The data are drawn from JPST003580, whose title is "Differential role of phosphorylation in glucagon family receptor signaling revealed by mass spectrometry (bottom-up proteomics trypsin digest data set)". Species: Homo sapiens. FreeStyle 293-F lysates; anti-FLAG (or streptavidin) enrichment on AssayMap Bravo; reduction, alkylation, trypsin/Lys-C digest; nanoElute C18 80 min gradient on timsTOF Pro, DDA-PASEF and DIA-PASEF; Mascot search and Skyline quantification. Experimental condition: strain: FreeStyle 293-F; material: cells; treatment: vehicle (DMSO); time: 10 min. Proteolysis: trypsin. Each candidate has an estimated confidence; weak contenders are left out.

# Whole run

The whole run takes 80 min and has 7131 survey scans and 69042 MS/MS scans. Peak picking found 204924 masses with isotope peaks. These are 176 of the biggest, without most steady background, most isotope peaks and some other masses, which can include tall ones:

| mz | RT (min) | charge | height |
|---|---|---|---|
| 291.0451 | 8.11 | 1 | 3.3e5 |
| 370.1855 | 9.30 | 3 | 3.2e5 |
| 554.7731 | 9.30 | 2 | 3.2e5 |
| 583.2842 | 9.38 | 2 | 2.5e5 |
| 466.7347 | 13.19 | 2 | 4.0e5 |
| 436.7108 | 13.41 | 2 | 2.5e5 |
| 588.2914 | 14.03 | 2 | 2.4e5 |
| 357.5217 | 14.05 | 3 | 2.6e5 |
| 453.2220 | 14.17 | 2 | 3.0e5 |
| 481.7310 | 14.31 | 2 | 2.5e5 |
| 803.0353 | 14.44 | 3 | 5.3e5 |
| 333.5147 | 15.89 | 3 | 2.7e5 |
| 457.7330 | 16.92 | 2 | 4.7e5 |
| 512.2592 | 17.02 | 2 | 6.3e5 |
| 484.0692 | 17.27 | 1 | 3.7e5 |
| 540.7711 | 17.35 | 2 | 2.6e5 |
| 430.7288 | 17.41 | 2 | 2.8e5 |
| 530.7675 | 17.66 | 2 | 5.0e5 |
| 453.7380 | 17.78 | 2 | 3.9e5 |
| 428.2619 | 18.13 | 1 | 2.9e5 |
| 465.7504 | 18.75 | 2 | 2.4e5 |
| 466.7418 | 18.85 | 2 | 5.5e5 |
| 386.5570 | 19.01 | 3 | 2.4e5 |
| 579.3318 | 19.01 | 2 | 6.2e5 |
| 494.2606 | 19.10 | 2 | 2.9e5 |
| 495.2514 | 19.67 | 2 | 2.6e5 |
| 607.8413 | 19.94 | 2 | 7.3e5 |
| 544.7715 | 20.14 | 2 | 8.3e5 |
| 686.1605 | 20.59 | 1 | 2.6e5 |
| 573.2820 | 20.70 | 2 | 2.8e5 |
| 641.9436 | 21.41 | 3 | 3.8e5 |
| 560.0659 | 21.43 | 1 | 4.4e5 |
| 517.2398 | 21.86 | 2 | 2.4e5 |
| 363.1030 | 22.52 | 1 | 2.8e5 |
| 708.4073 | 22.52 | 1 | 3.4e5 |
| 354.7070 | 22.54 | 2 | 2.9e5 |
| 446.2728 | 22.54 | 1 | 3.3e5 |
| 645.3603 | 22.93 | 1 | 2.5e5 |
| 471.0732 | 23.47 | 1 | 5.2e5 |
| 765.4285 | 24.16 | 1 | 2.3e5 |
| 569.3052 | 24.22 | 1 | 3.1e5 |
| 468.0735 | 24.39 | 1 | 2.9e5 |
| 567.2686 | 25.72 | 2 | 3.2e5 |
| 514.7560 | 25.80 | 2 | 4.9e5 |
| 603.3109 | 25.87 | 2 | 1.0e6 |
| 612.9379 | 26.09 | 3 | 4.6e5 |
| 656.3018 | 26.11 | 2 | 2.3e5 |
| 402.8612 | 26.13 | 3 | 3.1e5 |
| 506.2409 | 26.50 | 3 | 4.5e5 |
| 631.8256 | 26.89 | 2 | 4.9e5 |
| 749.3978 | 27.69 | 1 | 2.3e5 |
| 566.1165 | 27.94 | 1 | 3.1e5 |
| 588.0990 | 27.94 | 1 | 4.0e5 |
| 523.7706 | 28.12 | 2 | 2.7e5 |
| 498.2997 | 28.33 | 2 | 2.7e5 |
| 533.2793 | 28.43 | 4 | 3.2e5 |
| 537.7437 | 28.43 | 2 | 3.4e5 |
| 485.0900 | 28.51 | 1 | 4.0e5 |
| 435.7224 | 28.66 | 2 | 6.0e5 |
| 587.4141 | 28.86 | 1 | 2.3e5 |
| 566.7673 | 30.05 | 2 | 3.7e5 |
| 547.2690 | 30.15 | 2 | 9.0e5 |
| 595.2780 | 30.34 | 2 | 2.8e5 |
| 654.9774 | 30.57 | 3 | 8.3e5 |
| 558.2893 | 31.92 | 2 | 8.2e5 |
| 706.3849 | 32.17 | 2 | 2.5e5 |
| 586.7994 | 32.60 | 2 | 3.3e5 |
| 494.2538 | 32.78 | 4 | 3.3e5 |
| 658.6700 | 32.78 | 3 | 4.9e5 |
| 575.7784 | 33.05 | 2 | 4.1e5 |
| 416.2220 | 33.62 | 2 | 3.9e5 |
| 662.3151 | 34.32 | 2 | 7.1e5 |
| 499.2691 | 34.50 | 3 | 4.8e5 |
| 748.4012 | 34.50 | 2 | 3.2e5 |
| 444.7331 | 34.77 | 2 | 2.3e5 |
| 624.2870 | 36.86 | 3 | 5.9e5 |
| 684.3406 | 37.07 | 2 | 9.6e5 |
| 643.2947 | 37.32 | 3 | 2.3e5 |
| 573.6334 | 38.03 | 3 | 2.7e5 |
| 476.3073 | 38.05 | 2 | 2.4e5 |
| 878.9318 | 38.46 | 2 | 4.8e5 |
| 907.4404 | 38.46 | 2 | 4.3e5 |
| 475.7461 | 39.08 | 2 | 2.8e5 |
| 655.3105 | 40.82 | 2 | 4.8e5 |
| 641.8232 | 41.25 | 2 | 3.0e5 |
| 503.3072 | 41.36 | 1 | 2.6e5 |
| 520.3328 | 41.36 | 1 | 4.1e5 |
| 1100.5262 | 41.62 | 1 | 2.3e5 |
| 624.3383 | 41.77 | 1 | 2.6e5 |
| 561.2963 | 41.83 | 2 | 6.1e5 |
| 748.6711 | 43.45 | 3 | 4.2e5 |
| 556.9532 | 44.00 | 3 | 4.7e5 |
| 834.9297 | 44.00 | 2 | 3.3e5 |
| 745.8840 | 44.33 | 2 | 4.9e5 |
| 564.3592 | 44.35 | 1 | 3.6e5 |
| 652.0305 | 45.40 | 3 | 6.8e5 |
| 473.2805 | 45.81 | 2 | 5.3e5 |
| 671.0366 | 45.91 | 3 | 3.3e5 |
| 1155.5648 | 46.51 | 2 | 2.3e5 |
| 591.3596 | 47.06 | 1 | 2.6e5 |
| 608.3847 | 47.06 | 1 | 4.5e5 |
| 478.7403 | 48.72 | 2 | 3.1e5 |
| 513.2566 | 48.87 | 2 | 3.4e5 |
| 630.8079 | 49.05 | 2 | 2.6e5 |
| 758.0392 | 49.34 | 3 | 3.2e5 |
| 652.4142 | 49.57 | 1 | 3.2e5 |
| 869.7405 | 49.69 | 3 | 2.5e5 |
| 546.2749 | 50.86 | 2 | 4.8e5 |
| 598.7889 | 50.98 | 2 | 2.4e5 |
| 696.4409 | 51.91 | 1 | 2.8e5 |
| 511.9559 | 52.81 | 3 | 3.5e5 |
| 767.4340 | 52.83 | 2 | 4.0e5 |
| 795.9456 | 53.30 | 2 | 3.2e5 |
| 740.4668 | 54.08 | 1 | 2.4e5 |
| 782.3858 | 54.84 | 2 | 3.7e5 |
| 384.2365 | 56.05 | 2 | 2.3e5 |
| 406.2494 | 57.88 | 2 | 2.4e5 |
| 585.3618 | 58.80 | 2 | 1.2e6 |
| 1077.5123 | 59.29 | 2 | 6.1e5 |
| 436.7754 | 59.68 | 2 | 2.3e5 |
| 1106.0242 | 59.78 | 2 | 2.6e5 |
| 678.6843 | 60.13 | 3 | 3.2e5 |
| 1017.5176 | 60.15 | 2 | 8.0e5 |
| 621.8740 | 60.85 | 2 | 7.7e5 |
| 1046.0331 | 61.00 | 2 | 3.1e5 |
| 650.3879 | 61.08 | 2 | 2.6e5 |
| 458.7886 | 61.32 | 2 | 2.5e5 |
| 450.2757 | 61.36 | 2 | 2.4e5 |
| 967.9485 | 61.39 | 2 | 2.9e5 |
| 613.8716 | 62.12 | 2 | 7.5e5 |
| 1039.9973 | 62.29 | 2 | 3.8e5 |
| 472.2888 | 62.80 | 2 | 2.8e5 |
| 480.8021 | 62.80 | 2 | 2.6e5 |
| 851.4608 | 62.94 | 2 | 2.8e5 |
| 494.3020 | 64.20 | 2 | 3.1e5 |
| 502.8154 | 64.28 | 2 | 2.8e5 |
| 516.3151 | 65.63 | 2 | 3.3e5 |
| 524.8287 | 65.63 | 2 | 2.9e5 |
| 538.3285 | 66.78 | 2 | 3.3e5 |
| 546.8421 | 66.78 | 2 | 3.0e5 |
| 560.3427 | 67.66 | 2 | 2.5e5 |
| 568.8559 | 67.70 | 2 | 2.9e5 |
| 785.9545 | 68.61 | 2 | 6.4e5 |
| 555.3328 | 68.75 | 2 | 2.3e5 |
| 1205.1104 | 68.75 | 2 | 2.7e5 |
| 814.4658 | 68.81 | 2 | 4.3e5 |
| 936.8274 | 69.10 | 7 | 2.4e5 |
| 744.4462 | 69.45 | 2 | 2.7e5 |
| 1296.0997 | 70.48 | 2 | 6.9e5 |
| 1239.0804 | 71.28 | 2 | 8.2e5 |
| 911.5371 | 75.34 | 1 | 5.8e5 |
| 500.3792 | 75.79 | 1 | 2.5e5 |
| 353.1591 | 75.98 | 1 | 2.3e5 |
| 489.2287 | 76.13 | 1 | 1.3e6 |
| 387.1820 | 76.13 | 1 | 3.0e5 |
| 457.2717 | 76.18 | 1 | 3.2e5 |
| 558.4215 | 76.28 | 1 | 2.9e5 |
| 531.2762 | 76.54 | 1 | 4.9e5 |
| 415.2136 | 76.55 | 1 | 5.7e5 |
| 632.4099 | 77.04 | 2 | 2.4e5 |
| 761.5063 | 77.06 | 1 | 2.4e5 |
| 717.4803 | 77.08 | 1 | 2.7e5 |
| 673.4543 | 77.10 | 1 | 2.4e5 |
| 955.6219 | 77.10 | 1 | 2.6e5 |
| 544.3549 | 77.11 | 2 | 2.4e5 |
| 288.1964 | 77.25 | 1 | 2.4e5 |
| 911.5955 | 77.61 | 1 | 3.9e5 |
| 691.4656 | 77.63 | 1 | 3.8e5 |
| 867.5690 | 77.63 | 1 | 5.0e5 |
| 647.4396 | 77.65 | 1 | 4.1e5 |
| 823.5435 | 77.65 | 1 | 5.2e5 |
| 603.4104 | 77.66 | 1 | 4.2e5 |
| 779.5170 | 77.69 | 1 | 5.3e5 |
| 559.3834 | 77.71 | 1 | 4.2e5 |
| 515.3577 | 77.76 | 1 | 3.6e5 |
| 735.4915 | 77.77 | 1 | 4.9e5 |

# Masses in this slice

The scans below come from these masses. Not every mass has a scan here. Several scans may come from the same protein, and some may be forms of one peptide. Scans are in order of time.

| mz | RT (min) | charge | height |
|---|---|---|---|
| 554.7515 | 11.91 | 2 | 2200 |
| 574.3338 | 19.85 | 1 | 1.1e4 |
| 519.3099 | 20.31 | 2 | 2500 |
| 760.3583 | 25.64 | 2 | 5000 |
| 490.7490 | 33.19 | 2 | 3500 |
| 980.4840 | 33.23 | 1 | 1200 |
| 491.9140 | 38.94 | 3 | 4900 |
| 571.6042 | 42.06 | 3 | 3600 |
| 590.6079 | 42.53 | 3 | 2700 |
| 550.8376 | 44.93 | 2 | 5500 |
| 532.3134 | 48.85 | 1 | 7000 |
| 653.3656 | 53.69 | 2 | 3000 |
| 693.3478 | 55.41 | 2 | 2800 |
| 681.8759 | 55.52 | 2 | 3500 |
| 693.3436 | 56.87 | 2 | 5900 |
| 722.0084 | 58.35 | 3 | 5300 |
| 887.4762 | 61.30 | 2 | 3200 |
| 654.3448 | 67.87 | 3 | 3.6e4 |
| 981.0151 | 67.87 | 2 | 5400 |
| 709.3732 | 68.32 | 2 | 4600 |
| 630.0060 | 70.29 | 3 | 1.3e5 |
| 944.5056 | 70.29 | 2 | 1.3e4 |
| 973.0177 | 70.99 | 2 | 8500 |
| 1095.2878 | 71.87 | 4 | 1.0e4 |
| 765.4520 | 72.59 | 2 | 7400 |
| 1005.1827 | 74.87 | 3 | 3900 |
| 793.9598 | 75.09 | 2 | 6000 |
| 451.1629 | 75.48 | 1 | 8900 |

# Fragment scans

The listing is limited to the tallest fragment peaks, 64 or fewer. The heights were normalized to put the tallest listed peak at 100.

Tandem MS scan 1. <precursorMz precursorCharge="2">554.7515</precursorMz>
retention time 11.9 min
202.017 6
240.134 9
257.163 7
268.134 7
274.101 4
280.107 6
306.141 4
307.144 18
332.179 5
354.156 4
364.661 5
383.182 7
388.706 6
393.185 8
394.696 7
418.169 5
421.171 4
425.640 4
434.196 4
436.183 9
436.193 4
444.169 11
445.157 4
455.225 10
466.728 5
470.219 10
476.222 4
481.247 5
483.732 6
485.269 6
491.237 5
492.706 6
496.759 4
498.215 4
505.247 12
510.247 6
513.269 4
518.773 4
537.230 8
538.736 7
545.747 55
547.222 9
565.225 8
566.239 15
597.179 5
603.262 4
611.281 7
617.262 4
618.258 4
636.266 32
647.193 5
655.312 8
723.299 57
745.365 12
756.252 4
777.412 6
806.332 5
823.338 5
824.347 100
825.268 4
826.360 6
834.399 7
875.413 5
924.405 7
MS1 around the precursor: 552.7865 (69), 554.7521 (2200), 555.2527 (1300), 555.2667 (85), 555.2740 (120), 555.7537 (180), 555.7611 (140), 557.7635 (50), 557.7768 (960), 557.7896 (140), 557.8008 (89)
Hits: unidentified

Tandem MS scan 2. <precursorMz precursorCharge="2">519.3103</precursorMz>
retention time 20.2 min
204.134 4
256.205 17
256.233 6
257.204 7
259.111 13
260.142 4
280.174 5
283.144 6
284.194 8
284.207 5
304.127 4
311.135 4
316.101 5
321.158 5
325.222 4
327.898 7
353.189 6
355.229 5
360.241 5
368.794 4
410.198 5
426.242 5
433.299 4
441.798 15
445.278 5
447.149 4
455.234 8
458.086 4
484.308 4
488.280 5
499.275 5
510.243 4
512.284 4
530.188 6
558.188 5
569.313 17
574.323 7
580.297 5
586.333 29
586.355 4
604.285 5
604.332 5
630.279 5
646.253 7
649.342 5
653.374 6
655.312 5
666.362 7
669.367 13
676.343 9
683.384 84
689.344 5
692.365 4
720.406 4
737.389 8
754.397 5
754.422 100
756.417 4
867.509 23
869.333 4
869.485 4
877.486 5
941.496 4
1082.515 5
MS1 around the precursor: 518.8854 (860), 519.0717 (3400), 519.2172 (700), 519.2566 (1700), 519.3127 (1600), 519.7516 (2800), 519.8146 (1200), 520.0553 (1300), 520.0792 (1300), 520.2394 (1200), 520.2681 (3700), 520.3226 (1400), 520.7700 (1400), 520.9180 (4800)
Hits: {"IGITLAGHQK": "40%", "LGITLAGHQK": "40%"}
I/L variants: identical fragment masses.
From: Ephrin type-B receptor 1 (EPHB1, P54762) (or a close relative)
Fragment assignments (best match):
754.422 y7
867.509 y8
256.205 a3
284.194 b3
737.389 y7-17
653.374 y6

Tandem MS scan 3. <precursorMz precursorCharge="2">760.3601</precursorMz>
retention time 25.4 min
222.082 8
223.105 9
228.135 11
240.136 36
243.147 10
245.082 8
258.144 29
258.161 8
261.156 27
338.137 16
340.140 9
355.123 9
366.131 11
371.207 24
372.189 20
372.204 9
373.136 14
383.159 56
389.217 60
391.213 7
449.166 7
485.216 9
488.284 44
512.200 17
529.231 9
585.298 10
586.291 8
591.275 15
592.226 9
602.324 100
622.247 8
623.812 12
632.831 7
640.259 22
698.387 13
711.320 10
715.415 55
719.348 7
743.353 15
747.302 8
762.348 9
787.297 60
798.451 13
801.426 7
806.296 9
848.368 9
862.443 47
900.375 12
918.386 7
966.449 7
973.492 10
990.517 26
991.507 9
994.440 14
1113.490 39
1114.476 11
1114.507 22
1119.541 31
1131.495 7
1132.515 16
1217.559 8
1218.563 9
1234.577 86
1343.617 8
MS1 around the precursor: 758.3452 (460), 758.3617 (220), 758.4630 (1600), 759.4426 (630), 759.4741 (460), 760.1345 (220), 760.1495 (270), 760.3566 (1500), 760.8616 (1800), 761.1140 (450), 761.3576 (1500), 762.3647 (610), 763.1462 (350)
Hits: {"(cam)-EVDEQM(ox)LNVQNK": "30%", "E(cam)VDEQM(ox)LNVQNK": "25%"}
Localization is not certain.
From: Tubulin beta chain (TUBB, P07437) (or a close relative), if the peptide is right
Fragment assignments (best match):
602.324 y5
1234.577 y10
787.297 b6-18
389.217 y3
383.159 b3-18
715.415 y6
862.443 y7
488.284 y4
1113.490 b9-18
1119.541 y9
258.144 a2
261.156 y2
990.517 y8
640.259 b5-18
372.189 y3-17
512.200 b4-18
373.136 int(DEQ)
698.387 y6-17
798.451 y7-64
900.375 b7-18
1114.476 b9-17
228.135 int(LN)
973.492 y8-17
585.298 y5-17
243.147 y2-18
355.123 int(DEQ-18)
1218.563 y10-17 13C
1217.559 y10-17
1131.495 b9
918.386 b7

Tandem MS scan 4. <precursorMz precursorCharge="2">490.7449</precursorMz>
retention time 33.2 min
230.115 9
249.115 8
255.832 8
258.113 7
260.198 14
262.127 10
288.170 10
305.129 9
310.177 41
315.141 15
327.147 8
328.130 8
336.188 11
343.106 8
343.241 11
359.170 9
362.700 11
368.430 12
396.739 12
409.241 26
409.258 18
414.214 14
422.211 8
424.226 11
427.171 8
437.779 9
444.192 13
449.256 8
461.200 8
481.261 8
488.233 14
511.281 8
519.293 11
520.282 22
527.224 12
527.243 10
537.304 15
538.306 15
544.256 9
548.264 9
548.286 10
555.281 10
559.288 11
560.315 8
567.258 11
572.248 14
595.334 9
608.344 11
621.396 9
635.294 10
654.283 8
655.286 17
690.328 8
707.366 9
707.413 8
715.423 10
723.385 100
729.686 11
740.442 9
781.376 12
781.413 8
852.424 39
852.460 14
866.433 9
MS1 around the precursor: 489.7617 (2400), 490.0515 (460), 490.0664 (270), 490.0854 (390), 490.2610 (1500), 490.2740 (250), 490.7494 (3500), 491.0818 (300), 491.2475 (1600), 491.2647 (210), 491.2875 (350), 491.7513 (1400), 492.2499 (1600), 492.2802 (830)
Hits: {"(cam)-AEWQVYK": "90%"}
From: Transcription factor A, mitochondrial (TFAM, Q00059)
Fragment assignments:
723.385 y5
310.177 y2
852.424 y6
409.241 y3
520.282 y4-17
537.304 y4
414.214 int(WQV)
572.248 b4
444.192 b3
519.293 y4-18
544.256 a4
230.115 a2
654.283 b5-17
258.113 b2

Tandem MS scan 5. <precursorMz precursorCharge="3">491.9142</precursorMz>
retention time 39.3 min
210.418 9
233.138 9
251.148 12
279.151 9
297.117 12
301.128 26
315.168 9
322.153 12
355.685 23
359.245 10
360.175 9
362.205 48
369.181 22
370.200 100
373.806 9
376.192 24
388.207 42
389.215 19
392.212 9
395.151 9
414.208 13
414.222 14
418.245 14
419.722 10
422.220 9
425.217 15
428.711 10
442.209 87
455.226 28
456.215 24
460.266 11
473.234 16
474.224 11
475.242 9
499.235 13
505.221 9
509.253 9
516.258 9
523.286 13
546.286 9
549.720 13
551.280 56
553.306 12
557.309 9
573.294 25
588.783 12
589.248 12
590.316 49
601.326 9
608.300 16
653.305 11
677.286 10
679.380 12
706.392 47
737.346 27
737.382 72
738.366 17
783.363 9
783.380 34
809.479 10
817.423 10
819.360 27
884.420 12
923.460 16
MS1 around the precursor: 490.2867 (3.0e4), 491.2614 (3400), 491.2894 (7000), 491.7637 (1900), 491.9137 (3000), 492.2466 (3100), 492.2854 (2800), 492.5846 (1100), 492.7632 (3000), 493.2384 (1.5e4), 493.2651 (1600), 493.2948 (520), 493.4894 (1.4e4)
Hits: {"HLHYWFVESQK": "99%"}
From: Lysosomal protective protein (CTSA, P10619)
Fragment assignments:
370.200 b3-18
737.382 y6
551.280 b4
590.316 y5
362.205 y3
388.207 b3
737.346 b5
301.128 int(HY)
573.294 y5-17
369.181 b5^2
473.234 y4-18
923.460 y7
251.148 b2
884.420 b6
474.224 y4-17
233.138 b2-18
360.175 b5-18^2

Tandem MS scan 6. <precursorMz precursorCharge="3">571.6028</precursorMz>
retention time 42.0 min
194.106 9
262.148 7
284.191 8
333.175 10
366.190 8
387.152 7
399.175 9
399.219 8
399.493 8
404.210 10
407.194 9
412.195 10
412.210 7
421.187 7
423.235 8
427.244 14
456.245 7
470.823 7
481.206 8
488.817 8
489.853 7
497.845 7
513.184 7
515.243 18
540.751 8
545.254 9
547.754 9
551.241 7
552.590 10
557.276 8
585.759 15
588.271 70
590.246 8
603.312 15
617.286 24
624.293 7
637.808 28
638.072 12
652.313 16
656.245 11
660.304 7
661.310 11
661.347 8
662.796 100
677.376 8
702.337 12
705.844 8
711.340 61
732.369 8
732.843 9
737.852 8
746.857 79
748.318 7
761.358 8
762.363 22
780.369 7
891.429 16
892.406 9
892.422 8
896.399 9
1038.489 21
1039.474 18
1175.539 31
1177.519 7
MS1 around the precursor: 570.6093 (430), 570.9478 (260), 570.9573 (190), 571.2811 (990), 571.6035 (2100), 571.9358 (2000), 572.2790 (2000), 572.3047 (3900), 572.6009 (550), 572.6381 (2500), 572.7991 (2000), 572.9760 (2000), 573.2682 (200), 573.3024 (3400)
Hits: {"GYAFVHFETQEAADK": "99%"}
From: Polyadenylate-binding protein 4 (PABPC4, Q13310)
Fragment assignments:
746.857 y13^2
588.271 y10^2
711.340 y12^2
1175.539 y10
637.808 y11^2
762.363 y7
1038.489 y9
515.243 y5-18
702.337 y12-18^2
661.310 y6
333.175 y3
404.210 y4
737.852 y13-18^2
421.187 b4-18
387.152 int(EAAD)

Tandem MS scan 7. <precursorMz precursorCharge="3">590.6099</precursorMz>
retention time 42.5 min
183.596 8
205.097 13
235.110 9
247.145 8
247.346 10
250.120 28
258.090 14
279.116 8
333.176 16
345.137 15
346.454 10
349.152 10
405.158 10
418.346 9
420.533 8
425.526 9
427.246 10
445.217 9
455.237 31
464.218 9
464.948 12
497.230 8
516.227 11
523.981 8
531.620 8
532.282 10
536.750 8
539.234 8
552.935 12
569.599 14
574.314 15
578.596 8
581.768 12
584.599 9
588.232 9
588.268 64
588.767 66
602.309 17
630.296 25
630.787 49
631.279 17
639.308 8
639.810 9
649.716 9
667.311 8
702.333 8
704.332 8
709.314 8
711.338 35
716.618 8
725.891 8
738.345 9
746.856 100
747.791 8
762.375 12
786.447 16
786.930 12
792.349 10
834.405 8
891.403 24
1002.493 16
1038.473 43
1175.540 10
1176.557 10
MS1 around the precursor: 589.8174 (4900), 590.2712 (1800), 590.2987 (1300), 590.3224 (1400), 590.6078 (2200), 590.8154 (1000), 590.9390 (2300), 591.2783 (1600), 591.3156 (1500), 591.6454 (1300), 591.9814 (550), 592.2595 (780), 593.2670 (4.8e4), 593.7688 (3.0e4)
Hits: unassigned

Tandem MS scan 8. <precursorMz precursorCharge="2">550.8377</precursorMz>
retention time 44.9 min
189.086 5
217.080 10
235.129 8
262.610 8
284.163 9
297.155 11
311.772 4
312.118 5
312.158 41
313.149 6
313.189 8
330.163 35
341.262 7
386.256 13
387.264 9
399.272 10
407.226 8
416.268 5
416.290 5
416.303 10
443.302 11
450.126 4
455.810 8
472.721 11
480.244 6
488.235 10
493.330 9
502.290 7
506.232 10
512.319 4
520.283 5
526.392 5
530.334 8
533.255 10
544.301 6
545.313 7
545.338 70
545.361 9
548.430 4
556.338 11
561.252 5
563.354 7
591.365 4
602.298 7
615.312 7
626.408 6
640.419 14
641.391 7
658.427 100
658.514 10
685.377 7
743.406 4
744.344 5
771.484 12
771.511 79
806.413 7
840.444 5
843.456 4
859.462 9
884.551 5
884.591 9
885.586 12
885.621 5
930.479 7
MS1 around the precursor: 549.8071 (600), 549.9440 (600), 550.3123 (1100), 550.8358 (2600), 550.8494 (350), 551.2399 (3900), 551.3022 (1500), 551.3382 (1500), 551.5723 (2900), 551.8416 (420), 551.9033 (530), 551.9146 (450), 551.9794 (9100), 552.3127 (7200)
Hits: {"ISELLERLK": "70%"}
From: Midasin (MDN1, Q9NU22), if the peptide is right
Fragment assignments:
658.427 y5
771.511 y6
545.338 y4
312.158 b3-18
330.163 b3
640.419 y5-18
386.256 y6^2
556.338 b5
399.272 y3-17
217.080 int(SE)
416.303 y3
641.391 y5-17
685.377 b6
189.086 int(SE-28)
512.319 int(LLER)

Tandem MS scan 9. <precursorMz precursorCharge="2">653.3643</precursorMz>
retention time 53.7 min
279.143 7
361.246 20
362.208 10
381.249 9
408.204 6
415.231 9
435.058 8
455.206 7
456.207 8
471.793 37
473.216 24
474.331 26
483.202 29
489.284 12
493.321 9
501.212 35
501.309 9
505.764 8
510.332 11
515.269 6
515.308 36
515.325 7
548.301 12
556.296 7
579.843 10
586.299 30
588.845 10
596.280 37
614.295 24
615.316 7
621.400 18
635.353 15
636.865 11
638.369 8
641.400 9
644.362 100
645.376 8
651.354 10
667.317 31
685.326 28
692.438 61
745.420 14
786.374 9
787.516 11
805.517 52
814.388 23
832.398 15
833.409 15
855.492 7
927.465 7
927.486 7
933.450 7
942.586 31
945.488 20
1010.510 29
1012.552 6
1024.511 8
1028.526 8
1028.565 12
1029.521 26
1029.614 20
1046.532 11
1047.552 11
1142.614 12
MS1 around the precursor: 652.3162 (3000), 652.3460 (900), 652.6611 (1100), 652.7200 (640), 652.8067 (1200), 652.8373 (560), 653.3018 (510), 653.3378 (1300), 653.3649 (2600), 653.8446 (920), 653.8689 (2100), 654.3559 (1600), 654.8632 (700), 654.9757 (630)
Hits: {"EFSHIAFLTIK": "99%"}
From: Lysosomal protective protein (CTSA, P10619)
Fragment assignments:
644.362 prec-18^2
692.438 y6
805.517 y7
471.793 y8^2
596.280 b5-18
515.308 y9^2
501.212 b4
942.586 y8
667.317 b6-18
586.299 a5
483.202 b4-18
685.326 b6
474.331 y4
614.295 b5
473.216 a4
814.388 b7-18
361.246 y3
1029.614 y9
945.488 b8
621.400 y5
832.398 b7
1046.532 b9
787.516 y7-18
362.208 int(FLT)
579.843 y10-18^2
588.845 y10^2
1028.526 b9-18
927.465 b8-18

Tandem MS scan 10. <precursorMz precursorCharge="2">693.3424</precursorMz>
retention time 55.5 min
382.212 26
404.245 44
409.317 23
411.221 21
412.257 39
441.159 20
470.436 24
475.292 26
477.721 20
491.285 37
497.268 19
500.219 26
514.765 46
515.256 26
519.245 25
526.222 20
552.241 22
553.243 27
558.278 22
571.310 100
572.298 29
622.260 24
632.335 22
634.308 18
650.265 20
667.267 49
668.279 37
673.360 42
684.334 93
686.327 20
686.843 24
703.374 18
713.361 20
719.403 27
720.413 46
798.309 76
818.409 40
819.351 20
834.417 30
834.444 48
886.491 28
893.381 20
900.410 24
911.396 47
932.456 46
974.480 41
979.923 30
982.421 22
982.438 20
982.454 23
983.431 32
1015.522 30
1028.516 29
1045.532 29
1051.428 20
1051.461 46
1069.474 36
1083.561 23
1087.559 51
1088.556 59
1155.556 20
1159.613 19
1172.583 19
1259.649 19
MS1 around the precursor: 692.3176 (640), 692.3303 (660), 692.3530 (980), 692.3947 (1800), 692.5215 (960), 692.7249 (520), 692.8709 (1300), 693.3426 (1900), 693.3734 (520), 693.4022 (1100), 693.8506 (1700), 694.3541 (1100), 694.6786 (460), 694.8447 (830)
Hits: {"EDLH(cam)DMLASLGK": "75%"}
From: Myosin regulatory light chain 12A (MYL12A, P19105) (or a close relative), if the peptide is right
Fragment assignments:
571.310 y10^2
684.334 prec-18^2
798.309 b6
667.267 b5
834.444 y8
911.396 b7
514.765 y9^2
1051.461 b9-18
404.245 y4
1069.474 b9
1028.516 y9
719.403 y7
475.292 y5
552.241 b4
441.159 int(H(cam)DM)
982.438 b8
526.222 b9-18^2
893.381 b7-18

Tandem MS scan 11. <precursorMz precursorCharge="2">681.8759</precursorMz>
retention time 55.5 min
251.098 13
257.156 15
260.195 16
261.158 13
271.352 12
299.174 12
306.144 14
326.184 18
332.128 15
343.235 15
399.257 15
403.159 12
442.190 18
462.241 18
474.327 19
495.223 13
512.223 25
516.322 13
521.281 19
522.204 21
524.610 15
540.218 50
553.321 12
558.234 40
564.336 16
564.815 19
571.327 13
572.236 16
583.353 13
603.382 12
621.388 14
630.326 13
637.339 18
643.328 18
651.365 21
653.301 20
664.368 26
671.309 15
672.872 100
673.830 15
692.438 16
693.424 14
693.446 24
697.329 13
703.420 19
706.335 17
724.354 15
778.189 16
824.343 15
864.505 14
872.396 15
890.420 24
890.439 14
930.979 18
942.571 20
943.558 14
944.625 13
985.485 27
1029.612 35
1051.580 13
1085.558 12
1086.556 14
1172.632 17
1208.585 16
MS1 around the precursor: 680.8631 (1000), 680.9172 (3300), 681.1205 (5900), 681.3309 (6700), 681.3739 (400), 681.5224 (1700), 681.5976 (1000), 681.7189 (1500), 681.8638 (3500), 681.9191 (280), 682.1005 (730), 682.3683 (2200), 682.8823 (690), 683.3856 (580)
Against scan 9, the neutral mass is about 57.02 Da heavier. The peaks in common include scan 9's y4, y5, y6, y8 and y9. Moved by the same mass: that scan's b4 to 558.234, b5 to 671.309.
Hits: {"(cam)-EFSHIAFLTIK": "75%"}
From: Lysosomal protective protein (CTSA, P10619), if the peptide is right
Fragment assignments:
672.872 prec-18^2
540.218 b4-18
558.234 b4
1029.612 y9
653.301 b5-18
942.571 y8
474.327 y4
260.195 y2
692.438 y6
343.235 y3-18
671.309 b5
724.354 b6-18
621.388 y5
306.144 a2
1086.556 b9-18 13C
603.382 y5-18
403.159 b3-18
1085.558 b9-18

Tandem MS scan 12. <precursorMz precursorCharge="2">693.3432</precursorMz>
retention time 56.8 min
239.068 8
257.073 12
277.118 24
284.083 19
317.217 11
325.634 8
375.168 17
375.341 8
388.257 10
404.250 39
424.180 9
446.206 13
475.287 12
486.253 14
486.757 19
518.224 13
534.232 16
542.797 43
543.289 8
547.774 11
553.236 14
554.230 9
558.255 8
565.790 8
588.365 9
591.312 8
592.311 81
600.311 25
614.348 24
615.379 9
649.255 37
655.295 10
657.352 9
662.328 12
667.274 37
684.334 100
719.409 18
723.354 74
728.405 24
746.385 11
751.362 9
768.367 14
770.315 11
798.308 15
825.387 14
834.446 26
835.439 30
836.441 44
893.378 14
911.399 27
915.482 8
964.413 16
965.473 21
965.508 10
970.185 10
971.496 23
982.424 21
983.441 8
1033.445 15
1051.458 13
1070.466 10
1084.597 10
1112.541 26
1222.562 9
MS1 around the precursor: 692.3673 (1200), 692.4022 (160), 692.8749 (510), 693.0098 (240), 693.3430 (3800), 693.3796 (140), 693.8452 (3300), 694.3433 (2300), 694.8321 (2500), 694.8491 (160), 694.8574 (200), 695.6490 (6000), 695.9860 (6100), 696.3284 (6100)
Hits: {"(cam)-EDLHDMLASLGK": "75%", "E(cam)DLHDMLASLGK": "15%"}
Localization is not certain.
From: Myosin regulatory light chain 12A (MYL12A, P19105) (or a close relative)
Fragment assignments (best match):
684.334 prec-18^2
542.797 y10^2
404.250 y4
649.255 b5-18
667.274 b5
911.399 b7
834.446 y8
600.311 y11^2
971.496 y9
982.424 b8
284.083 b2-18
719.409 y7
964.413 b8-18
534.232 b4-18
798.308 b6
893.378 b7-18
486.253 y9^2
1051.458 b9-18
475.287 y5
770.315 a6
317.217 y3
1084.597 y10
588.365 y6
591.312 y11-18^2

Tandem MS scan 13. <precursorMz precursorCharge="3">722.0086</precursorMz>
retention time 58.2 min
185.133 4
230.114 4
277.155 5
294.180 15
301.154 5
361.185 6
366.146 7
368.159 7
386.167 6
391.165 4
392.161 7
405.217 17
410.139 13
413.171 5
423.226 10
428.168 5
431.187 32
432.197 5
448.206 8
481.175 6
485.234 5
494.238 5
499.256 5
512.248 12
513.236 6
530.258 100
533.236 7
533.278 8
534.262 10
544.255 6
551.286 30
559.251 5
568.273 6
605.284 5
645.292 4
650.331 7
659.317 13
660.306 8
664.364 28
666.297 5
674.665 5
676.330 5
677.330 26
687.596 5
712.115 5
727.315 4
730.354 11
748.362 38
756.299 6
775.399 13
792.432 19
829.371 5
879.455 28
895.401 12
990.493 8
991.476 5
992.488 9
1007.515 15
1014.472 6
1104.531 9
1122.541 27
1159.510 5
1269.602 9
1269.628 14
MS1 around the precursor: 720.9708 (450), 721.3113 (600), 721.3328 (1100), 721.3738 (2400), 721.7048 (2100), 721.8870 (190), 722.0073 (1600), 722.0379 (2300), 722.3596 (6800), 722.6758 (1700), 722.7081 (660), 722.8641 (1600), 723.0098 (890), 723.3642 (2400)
Hits: {"(cam)-ATSNVFAM(ox)FDQSQIQEFK": "75%"}
From: Myosin regulatory light chain 12A (MYL12A, P19105) (or a close relative), if the peptide is right
Fragment assignments:
530.258 b5
748.362 b7
431.187 b4
551.286 y4
879.455 y7
664.364 y5
1122.541 y9
677.330 b6
792.432 y6
405.217 y3-18
1007.515 y8
294.180 y2
775.399 y6-17
410.139 int(M(ox)FD)
659.317 b6-18
895.401 b8
512.248 b5-18
730.354 b7-18
423.226 y3
534.262 y4-17
1104.531 y9-18
1269.602 y10
990.493 y8-17
533.278 y4-18
660.306 b6-17
366.146 int(FAM(ox))
361.185 int(NVF)
513.236 b5-17
481.175 int(AM(ox)FD)
413.171 b4-18
277.155 y2-17
230.114 b2

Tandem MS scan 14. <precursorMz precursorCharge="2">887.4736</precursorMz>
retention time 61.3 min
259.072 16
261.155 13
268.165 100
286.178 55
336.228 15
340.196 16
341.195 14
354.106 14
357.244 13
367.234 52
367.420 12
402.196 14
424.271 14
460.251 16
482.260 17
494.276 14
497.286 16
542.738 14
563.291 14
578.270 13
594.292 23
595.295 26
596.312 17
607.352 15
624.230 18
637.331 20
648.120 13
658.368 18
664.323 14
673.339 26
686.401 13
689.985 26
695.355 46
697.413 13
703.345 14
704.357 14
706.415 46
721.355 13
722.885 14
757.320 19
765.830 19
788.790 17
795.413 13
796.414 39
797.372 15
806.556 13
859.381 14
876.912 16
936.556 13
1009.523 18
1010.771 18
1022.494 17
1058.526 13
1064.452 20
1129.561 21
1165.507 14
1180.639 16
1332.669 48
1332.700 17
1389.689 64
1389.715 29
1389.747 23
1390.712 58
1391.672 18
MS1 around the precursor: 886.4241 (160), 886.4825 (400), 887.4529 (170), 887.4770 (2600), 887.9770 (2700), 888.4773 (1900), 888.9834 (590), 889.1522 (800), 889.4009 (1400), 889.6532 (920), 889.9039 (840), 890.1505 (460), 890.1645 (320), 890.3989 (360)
Hits: {"ALTVPELTQQVFDAKN": "30%"}
From: Tubulin beta chain (TUBB, P07437), if the peptide is right
Fragment assignments:
268.165 b3-18
1389.689 y12
286.178 b3
367.234 b4-18
695.355 y12^2
706.415 b7-18
594.292 y5
1180.639 b11
795.413 y14^2
261.155 y2

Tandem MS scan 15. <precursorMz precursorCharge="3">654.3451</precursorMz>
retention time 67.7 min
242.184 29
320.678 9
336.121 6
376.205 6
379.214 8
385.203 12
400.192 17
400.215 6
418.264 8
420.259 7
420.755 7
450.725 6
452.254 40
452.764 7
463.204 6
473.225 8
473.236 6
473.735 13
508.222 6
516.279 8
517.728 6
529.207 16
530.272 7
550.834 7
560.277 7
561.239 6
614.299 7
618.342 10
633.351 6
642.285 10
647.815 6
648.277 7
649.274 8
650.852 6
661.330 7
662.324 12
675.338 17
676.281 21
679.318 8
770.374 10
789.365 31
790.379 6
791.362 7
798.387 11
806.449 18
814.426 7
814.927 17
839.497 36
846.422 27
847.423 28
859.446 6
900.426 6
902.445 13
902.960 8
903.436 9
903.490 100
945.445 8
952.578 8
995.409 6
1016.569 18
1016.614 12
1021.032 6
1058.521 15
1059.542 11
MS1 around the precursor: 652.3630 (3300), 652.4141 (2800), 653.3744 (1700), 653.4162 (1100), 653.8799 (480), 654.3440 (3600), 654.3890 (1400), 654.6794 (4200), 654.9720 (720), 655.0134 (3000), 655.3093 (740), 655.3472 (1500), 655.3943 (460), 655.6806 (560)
Hits: {"(cam)-VLDFEHFLPM(ox)LQTVAK": "85%"}
From: Myosin light polypeptide 6 (MYL6, P60660)
Fragment assignments:
903.490 y8
452.254 y8^2
839.497 y8-64
242.184 a2
846.422 y14^2
1016.569 y9
806.449 y7
1058.521 b8
385.203 b3
798.387 b6
473.225 b7^2
945.445 b7
952.578 y9-64
902.960 y15^2
418.264 y4
814.426 y14-64^2
661.330 b5
400.215 int(QTVA)
561.239 int(FEHF)
650.852 y11^2

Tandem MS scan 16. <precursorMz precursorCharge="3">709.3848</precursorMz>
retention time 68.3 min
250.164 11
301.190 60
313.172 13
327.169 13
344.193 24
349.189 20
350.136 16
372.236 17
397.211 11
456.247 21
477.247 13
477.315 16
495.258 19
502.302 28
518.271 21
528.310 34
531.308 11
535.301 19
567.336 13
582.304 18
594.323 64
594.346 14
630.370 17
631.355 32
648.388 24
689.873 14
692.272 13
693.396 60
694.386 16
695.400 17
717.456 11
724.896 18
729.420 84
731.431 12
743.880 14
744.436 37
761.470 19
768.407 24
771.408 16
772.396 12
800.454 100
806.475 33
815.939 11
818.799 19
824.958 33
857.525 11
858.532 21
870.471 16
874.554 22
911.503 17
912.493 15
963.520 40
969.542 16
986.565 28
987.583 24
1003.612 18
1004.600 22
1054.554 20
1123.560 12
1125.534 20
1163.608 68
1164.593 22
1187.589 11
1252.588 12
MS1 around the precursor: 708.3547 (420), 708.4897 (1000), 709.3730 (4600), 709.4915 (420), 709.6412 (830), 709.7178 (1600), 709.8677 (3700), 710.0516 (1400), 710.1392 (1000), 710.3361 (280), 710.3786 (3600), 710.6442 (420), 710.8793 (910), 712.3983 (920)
Hits: {"QVIH(cam)LILEC(cam)YADLSLPGK": "45%", "(cam)-QVIHLILEC(cam)YADLSLPGK": "15%"}
Localization is not certain.
From: Gem-associated protein 4 (GEMIN4, P57678), if the peptide is right
Fragment assignments (best match):
800.454 y8
729.420 y7
301.190 y3
963.520 y9
744.436 b6-17
631.355 b5-17
986.565 b8-17
502.302 b8^2
648.388 b5
874.554 b7
518.271 b4-17
761.470 b6
535.301 b4
1003.612 b8
372.236 b6-18^2
630.370 b5-18
350.136 int(YAD)
1123.560 y10
1252.588 y11
857.525 b7-17

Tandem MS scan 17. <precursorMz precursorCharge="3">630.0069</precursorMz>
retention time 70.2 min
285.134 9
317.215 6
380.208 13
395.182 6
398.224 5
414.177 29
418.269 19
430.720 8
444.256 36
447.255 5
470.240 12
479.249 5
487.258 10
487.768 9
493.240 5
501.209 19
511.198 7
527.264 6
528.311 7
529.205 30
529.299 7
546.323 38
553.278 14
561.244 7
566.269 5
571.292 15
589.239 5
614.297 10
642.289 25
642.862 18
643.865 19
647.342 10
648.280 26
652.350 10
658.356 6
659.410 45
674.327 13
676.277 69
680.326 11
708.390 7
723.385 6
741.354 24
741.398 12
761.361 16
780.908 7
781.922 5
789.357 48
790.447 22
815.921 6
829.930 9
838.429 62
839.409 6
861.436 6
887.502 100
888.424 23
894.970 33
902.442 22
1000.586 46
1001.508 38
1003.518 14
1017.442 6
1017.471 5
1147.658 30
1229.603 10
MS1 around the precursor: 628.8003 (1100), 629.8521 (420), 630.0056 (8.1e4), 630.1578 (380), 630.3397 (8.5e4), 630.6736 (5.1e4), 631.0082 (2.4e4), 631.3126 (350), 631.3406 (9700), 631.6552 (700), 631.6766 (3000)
Hits: {"VLDFEHFLPMLQTVAK": "99%"}
From: Myosin light polypeptide 6 (MYL6, P60660)
Fragment assignments:
887.502 y8
838.429 y14^2
1000.586 y9
659.410 y6
1001.508 b8
546.323 y5
444.256 y8^2
894.970 y15^2
1147.658 y10
529.205 int(DFEH)
414.177 int(FEH)
741.354 b6
888.424 b7
790.447 y7
418.269 y4
642.862 y11^2
571.292 int(PMLQT)
470.240 int(PMLQ)
1229.603 b10
285.134 int(HF)
529.299 y5-17
561.244 int(FEHF)
780.908 y13^2
528.311 y5-18
317.215 y3
527.264 int(EHFL)

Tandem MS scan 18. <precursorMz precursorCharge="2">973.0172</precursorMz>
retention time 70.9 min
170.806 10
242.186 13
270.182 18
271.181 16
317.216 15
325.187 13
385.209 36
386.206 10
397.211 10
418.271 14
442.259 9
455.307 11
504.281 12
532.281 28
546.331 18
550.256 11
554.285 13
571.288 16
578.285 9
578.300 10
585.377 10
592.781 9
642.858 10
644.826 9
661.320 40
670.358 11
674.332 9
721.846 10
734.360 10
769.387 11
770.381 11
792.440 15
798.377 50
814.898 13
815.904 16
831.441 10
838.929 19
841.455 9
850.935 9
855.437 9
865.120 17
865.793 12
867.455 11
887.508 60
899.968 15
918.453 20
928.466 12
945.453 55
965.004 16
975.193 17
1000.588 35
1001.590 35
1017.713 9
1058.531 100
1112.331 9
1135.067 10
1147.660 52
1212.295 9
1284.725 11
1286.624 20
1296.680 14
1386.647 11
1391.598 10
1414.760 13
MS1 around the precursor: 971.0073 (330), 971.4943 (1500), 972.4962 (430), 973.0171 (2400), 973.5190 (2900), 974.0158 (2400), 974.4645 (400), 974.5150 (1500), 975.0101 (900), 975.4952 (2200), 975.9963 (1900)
Relative to scan 17, the neutral mass is about 57.02 Da heavier. The peaks in common include that scan's y3, y4, y5, y8, y9, y10 and y11^2. Moved by the same mass: scan 17's b6 to 798.377, b7 to 945.453, b8 to 1058.531, b10 to 1286.624.
Hits: {"(cam)-VLDFEHFLPMLQTVAK": "75%"}
From: Myosin light polypeptide 6 (MYL6, P60660), if the peptide is right
Fragment assignments:
1058.531 b8
887.508 y8
945.453 b7
1147.660 y10
798.377 b6
661.320 b5
385.209 b3
1001.590 y9 13C
1000.588 y9
532.281 b4
1286.624 b10
270.182 b2
546.331 y5
899.968 b15^2
317.216 y3
418.271 y4
814.898 b13^2
242.186 a2
504.281 a4
670.358 int(PMLQTV)
1284.725 y11
642.858 y11^2
578.300 b9^2
855.437 b14-18^2

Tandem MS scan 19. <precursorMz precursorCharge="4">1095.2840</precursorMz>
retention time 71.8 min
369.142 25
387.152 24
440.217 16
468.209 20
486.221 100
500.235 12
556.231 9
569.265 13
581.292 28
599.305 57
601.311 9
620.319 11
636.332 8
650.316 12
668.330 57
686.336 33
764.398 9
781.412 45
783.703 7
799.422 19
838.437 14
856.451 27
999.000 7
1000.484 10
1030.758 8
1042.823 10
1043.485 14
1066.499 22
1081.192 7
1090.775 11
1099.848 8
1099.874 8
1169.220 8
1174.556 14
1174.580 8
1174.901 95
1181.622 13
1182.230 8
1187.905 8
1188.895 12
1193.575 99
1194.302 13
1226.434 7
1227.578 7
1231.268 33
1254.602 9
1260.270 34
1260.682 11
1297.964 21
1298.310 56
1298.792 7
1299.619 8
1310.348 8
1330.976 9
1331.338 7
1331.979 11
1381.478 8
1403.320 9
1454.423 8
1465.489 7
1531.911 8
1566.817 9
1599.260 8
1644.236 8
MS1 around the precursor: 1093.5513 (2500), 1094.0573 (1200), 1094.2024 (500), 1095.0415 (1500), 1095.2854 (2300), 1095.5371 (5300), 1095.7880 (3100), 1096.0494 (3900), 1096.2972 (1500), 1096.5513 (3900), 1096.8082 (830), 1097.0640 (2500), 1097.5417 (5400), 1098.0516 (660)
Hits: {"EEQVISLGPQVAEGENVFGVC(cam)HIFASFNDTFVHVTDLSGK with an M+1 precursor": "55%", "EEQVISLGPQ(deam)VAEGENVFGVC(cam)HIFASFNDTFVHVTDLSGK": "20%", "EEQVISLGPQVAEGEN(deam)VFGVC(cam)HIFASFNDTFVHVTDLSGK": "5%"}
From: Small ribosomal subunit protein uS11 (RPS14, P62263), if the peptide is right
Fragment assignments (best match):
486.221 b4
1193.575 y33^3
599.305 b5
668.330 b6-18
781.412 b7-18
1260.270 y35^3
686.336 b6
1231.268 y34^3
581.292 b5-18
856.451 b8
369.142 b3-18
387.152 b3
1066.499 y29^3
1297.964 y36^3
468.209 b4-18
799.422 b7
838.437 b8-18
1174.556 y32^3
1090.775 prec-17^4
620.319 y6
1042.823 y28^3
1330.976 y37^3
1299.619 y23^2
1599.260 y29^2

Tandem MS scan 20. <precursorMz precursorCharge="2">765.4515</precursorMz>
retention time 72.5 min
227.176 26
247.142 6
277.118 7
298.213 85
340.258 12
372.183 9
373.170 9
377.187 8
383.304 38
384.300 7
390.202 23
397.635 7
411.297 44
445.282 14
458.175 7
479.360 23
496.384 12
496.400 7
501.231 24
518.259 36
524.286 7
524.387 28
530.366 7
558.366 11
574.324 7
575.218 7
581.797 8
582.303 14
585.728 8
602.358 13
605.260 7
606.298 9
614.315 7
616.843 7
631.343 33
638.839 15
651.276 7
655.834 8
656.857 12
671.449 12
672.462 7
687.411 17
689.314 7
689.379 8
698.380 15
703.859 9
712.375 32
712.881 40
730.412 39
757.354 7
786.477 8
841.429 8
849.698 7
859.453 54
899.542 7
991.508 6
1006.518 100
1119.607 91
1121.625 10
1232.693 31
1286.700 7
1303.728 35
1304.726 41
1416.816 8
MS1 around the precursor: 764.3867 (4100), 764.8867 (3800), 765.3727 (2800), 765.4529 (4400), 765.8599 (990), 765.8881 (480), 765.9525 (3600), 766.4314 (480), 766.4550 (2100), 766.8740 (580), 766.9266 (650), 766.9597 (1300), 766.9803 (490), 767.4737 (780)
Hits: {"LLALLFEVLQQDK": "99%"}
From: Transportin-3 (TNPO3, Q9Y5L0)
Fragment assignments:
1006.518 y8
1119.607 y9
298.213 b3
859.453 y7
411.297 b4
1304.726 y11 13C
730.412 y6
383.304 a4
518.259 y4
1303.728 y11
631.343 y5
1232.693 y10
524.387 b5
227.176 b2
501.231 y4-17
390.202 y3
445.282 int(ALLF)
496.384 a5
671.449 b6
372.183 y3-18
373.170 y3-17
1416.816 y12
614.315 y5-17
616.843 y10^2
1286.700 y11-17
277.118 int(FE)

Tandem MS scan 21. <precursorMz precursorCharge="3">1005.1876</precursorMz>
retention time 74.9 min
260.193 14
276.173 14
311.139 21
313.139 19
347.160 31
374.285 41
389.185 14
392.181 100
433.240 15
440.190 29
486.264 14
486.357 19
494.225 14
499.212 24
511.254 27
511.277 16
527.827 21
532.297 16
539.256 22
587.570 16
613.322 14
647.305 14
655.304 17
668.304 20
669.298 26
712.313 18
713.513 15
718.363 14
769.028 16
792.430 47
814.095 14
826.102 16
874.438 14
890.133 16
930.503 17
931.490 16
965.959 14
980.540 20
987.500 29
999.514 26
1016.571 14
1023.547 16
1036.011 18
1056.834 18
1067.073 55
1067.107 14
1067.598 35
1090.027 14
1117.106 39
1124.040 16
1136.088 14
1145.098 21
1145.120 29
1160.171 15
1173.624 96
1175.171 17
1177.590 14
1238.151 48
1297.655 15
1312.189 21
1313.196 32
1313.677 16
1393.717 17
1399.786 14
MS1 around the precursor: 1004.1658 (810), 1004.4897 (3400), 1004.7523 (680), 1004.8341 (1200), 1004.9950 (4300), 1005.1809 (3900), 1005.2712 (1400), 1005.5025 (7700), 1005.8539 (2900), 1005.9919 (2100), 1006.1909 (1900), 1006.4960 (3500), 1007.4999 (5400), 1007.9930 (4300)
Hits: {"DLYFEGGVSSVYLWDLDHGFAGVILIK": "90%"}
From: F-actin-capping protein subunit beta (CAPZB, P47756)
Fragment assignments:
392.181 b3
1173.624 y22^2
1067.073 y19^2
1238.151 y23^2
792.430 y14^2
1145.120 y21^2
511.254 a4
999.514 prec-17^3
539.256 b4
527.827 y10^2
668.304 b5
486.357 y4
930.503 y16^2
1023.547 y18^2
260.193 y2

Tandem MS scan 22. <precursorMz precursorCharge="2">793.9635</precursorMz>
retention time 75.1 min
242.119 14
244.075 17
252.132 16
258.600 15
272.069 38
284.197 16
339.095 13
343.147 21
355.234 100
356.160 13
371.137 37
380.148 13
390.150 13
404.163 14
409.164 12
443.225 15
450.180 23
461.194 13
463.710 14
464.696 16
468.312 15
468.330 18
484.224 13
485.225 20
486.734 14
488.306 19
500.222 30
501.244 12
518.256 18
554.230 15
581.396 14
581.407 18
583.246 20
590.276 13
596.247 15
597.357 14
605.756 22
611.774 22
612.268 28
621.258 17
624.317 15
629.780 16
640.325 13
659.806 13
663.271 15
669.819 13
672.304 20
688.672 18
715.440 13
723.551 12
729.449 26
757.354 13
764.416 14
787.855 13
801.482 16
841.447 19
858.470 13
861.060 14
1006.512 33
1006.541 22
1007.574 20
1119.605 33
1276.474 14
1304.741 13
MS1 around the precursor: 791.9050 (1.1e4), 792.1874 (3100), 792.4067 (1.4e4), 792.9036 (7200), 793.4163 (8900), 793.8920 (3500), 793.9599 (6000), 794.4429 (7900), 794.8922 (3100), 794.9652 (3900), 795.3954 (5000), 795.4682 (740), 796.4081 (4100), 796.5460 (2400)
Hits: {"(cam)-LLALLFEVLQQDK": "40%"}
From: Transportin-3 (TNPO3, Q9Y5L0), if the peptide is right
Fragment assignments:
355.234 b3
1006.512 y8
1119.605 y9
841.447 y7-18
518.256 y4
581.407 b5
284.197 b2
468.312 b4

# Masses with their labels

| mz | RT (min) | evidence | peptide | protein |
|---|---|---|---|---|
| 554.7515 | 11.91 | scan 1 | unknown | - |
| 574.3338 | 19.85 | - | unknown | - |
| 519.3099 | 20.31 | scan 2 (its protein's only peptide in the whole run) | IGITLAGHQK (I or L uncertain) | EPHB1 (or a close relative) (rests on one peptide) |
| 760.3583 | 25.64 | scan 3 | (cam)-EVDEQM(ox)LNVQNK (only a guess) | TUBB (or a close relative), if the peptide is right |
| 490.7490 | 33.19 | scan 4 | (cam)-AEWQVYK | TFAM |
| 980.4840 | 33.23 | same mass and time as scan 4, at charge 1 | (cam)-AEWQVYK | TFAM |
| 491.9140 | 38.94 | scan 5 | HLHYWFVESQK | CTSA |
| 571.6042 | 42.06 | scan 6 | GYAFVHFETQEAADK | PABPC4 |
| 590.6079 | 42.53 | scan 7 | unknown | - |
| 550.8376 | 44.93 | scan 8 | ISELLERLK (uncertain) | MDN1, if the peptide is right |
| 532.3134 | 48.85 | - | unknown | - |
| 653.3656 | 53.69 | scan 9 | EFSHIAFLTIK | CTSA |
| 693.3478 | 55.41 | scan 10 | EDLH(cam)DMLASLGK (uncertain) | MYL12A (or a close relative), if the peptide is right |
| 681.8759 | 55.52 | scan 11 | (cam)-EFSHIAFLTIK (uncertain) | CTSA, if the peptide is right |
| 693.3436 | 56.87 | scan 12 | (cam)-EDLHDMLASLGK (site uncertain) | MYL12A (or a close relative) |
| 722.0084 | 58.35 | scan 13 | (cam)-ATSNVFAM(ox)FDQSQIQEFK (uncertain) | MYL12A (or a close relative), if the peptide is right |
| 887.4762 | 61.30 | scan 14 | ALTVPELTQQVFDAKN (only a guess) | TUBB, if the peptide is right |
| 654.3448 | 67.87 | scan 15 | (cam)-VLDFEHFLPM(ox)LQTVAK | MYL6 |
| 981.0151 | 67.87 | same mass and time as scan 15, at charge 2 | (cam)-VLDFEHFLPM(ox)LQTVAK | MYL6 |
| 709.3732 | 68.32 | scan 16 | QVIH(cam)LILEC(cam)YADLSLPGK (only a guess) | GEMIN4, if the peptide is right |
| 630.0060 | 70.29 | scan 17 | VLDFEHFLPMLQTVAK | MYL6 |
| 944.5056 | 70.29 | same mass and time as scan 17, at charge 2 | VLDFEHFLPMLQTVAK | MYL6 |
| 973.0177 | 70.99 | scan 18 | (cam)-VLDFEHFLPMLQTVAK (uncertain) | MYL6, if the peptide is right |
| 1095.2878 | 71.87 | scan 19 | EEQVISLGPQVAEGENVFGVC(cam)HIFASFNDTFVHVTDLSGK with an M+1 precursor (uncertain) | RPS14, if the peptide is right |
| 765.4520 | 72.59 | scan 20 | LLALLFEVLQQDK | TNPO3 |
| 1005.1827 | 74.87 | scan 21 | DLYFEGGVSSVYLWDLDHGFAGVILIK | CAPZB |
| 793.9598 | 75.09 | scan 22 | (cam)-LLALLFEVLQQDK (only a guess) | TNPO3, if the peptide is right |
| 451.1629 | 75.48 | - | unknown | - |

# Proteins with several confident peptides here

- Scans 5 and 9: 2 peptides of Lysosomal protective protein (CTSA, P10619). These scans cover residues 61-71 and 443-453 of its 480 residues. Scan 11 may belong here too.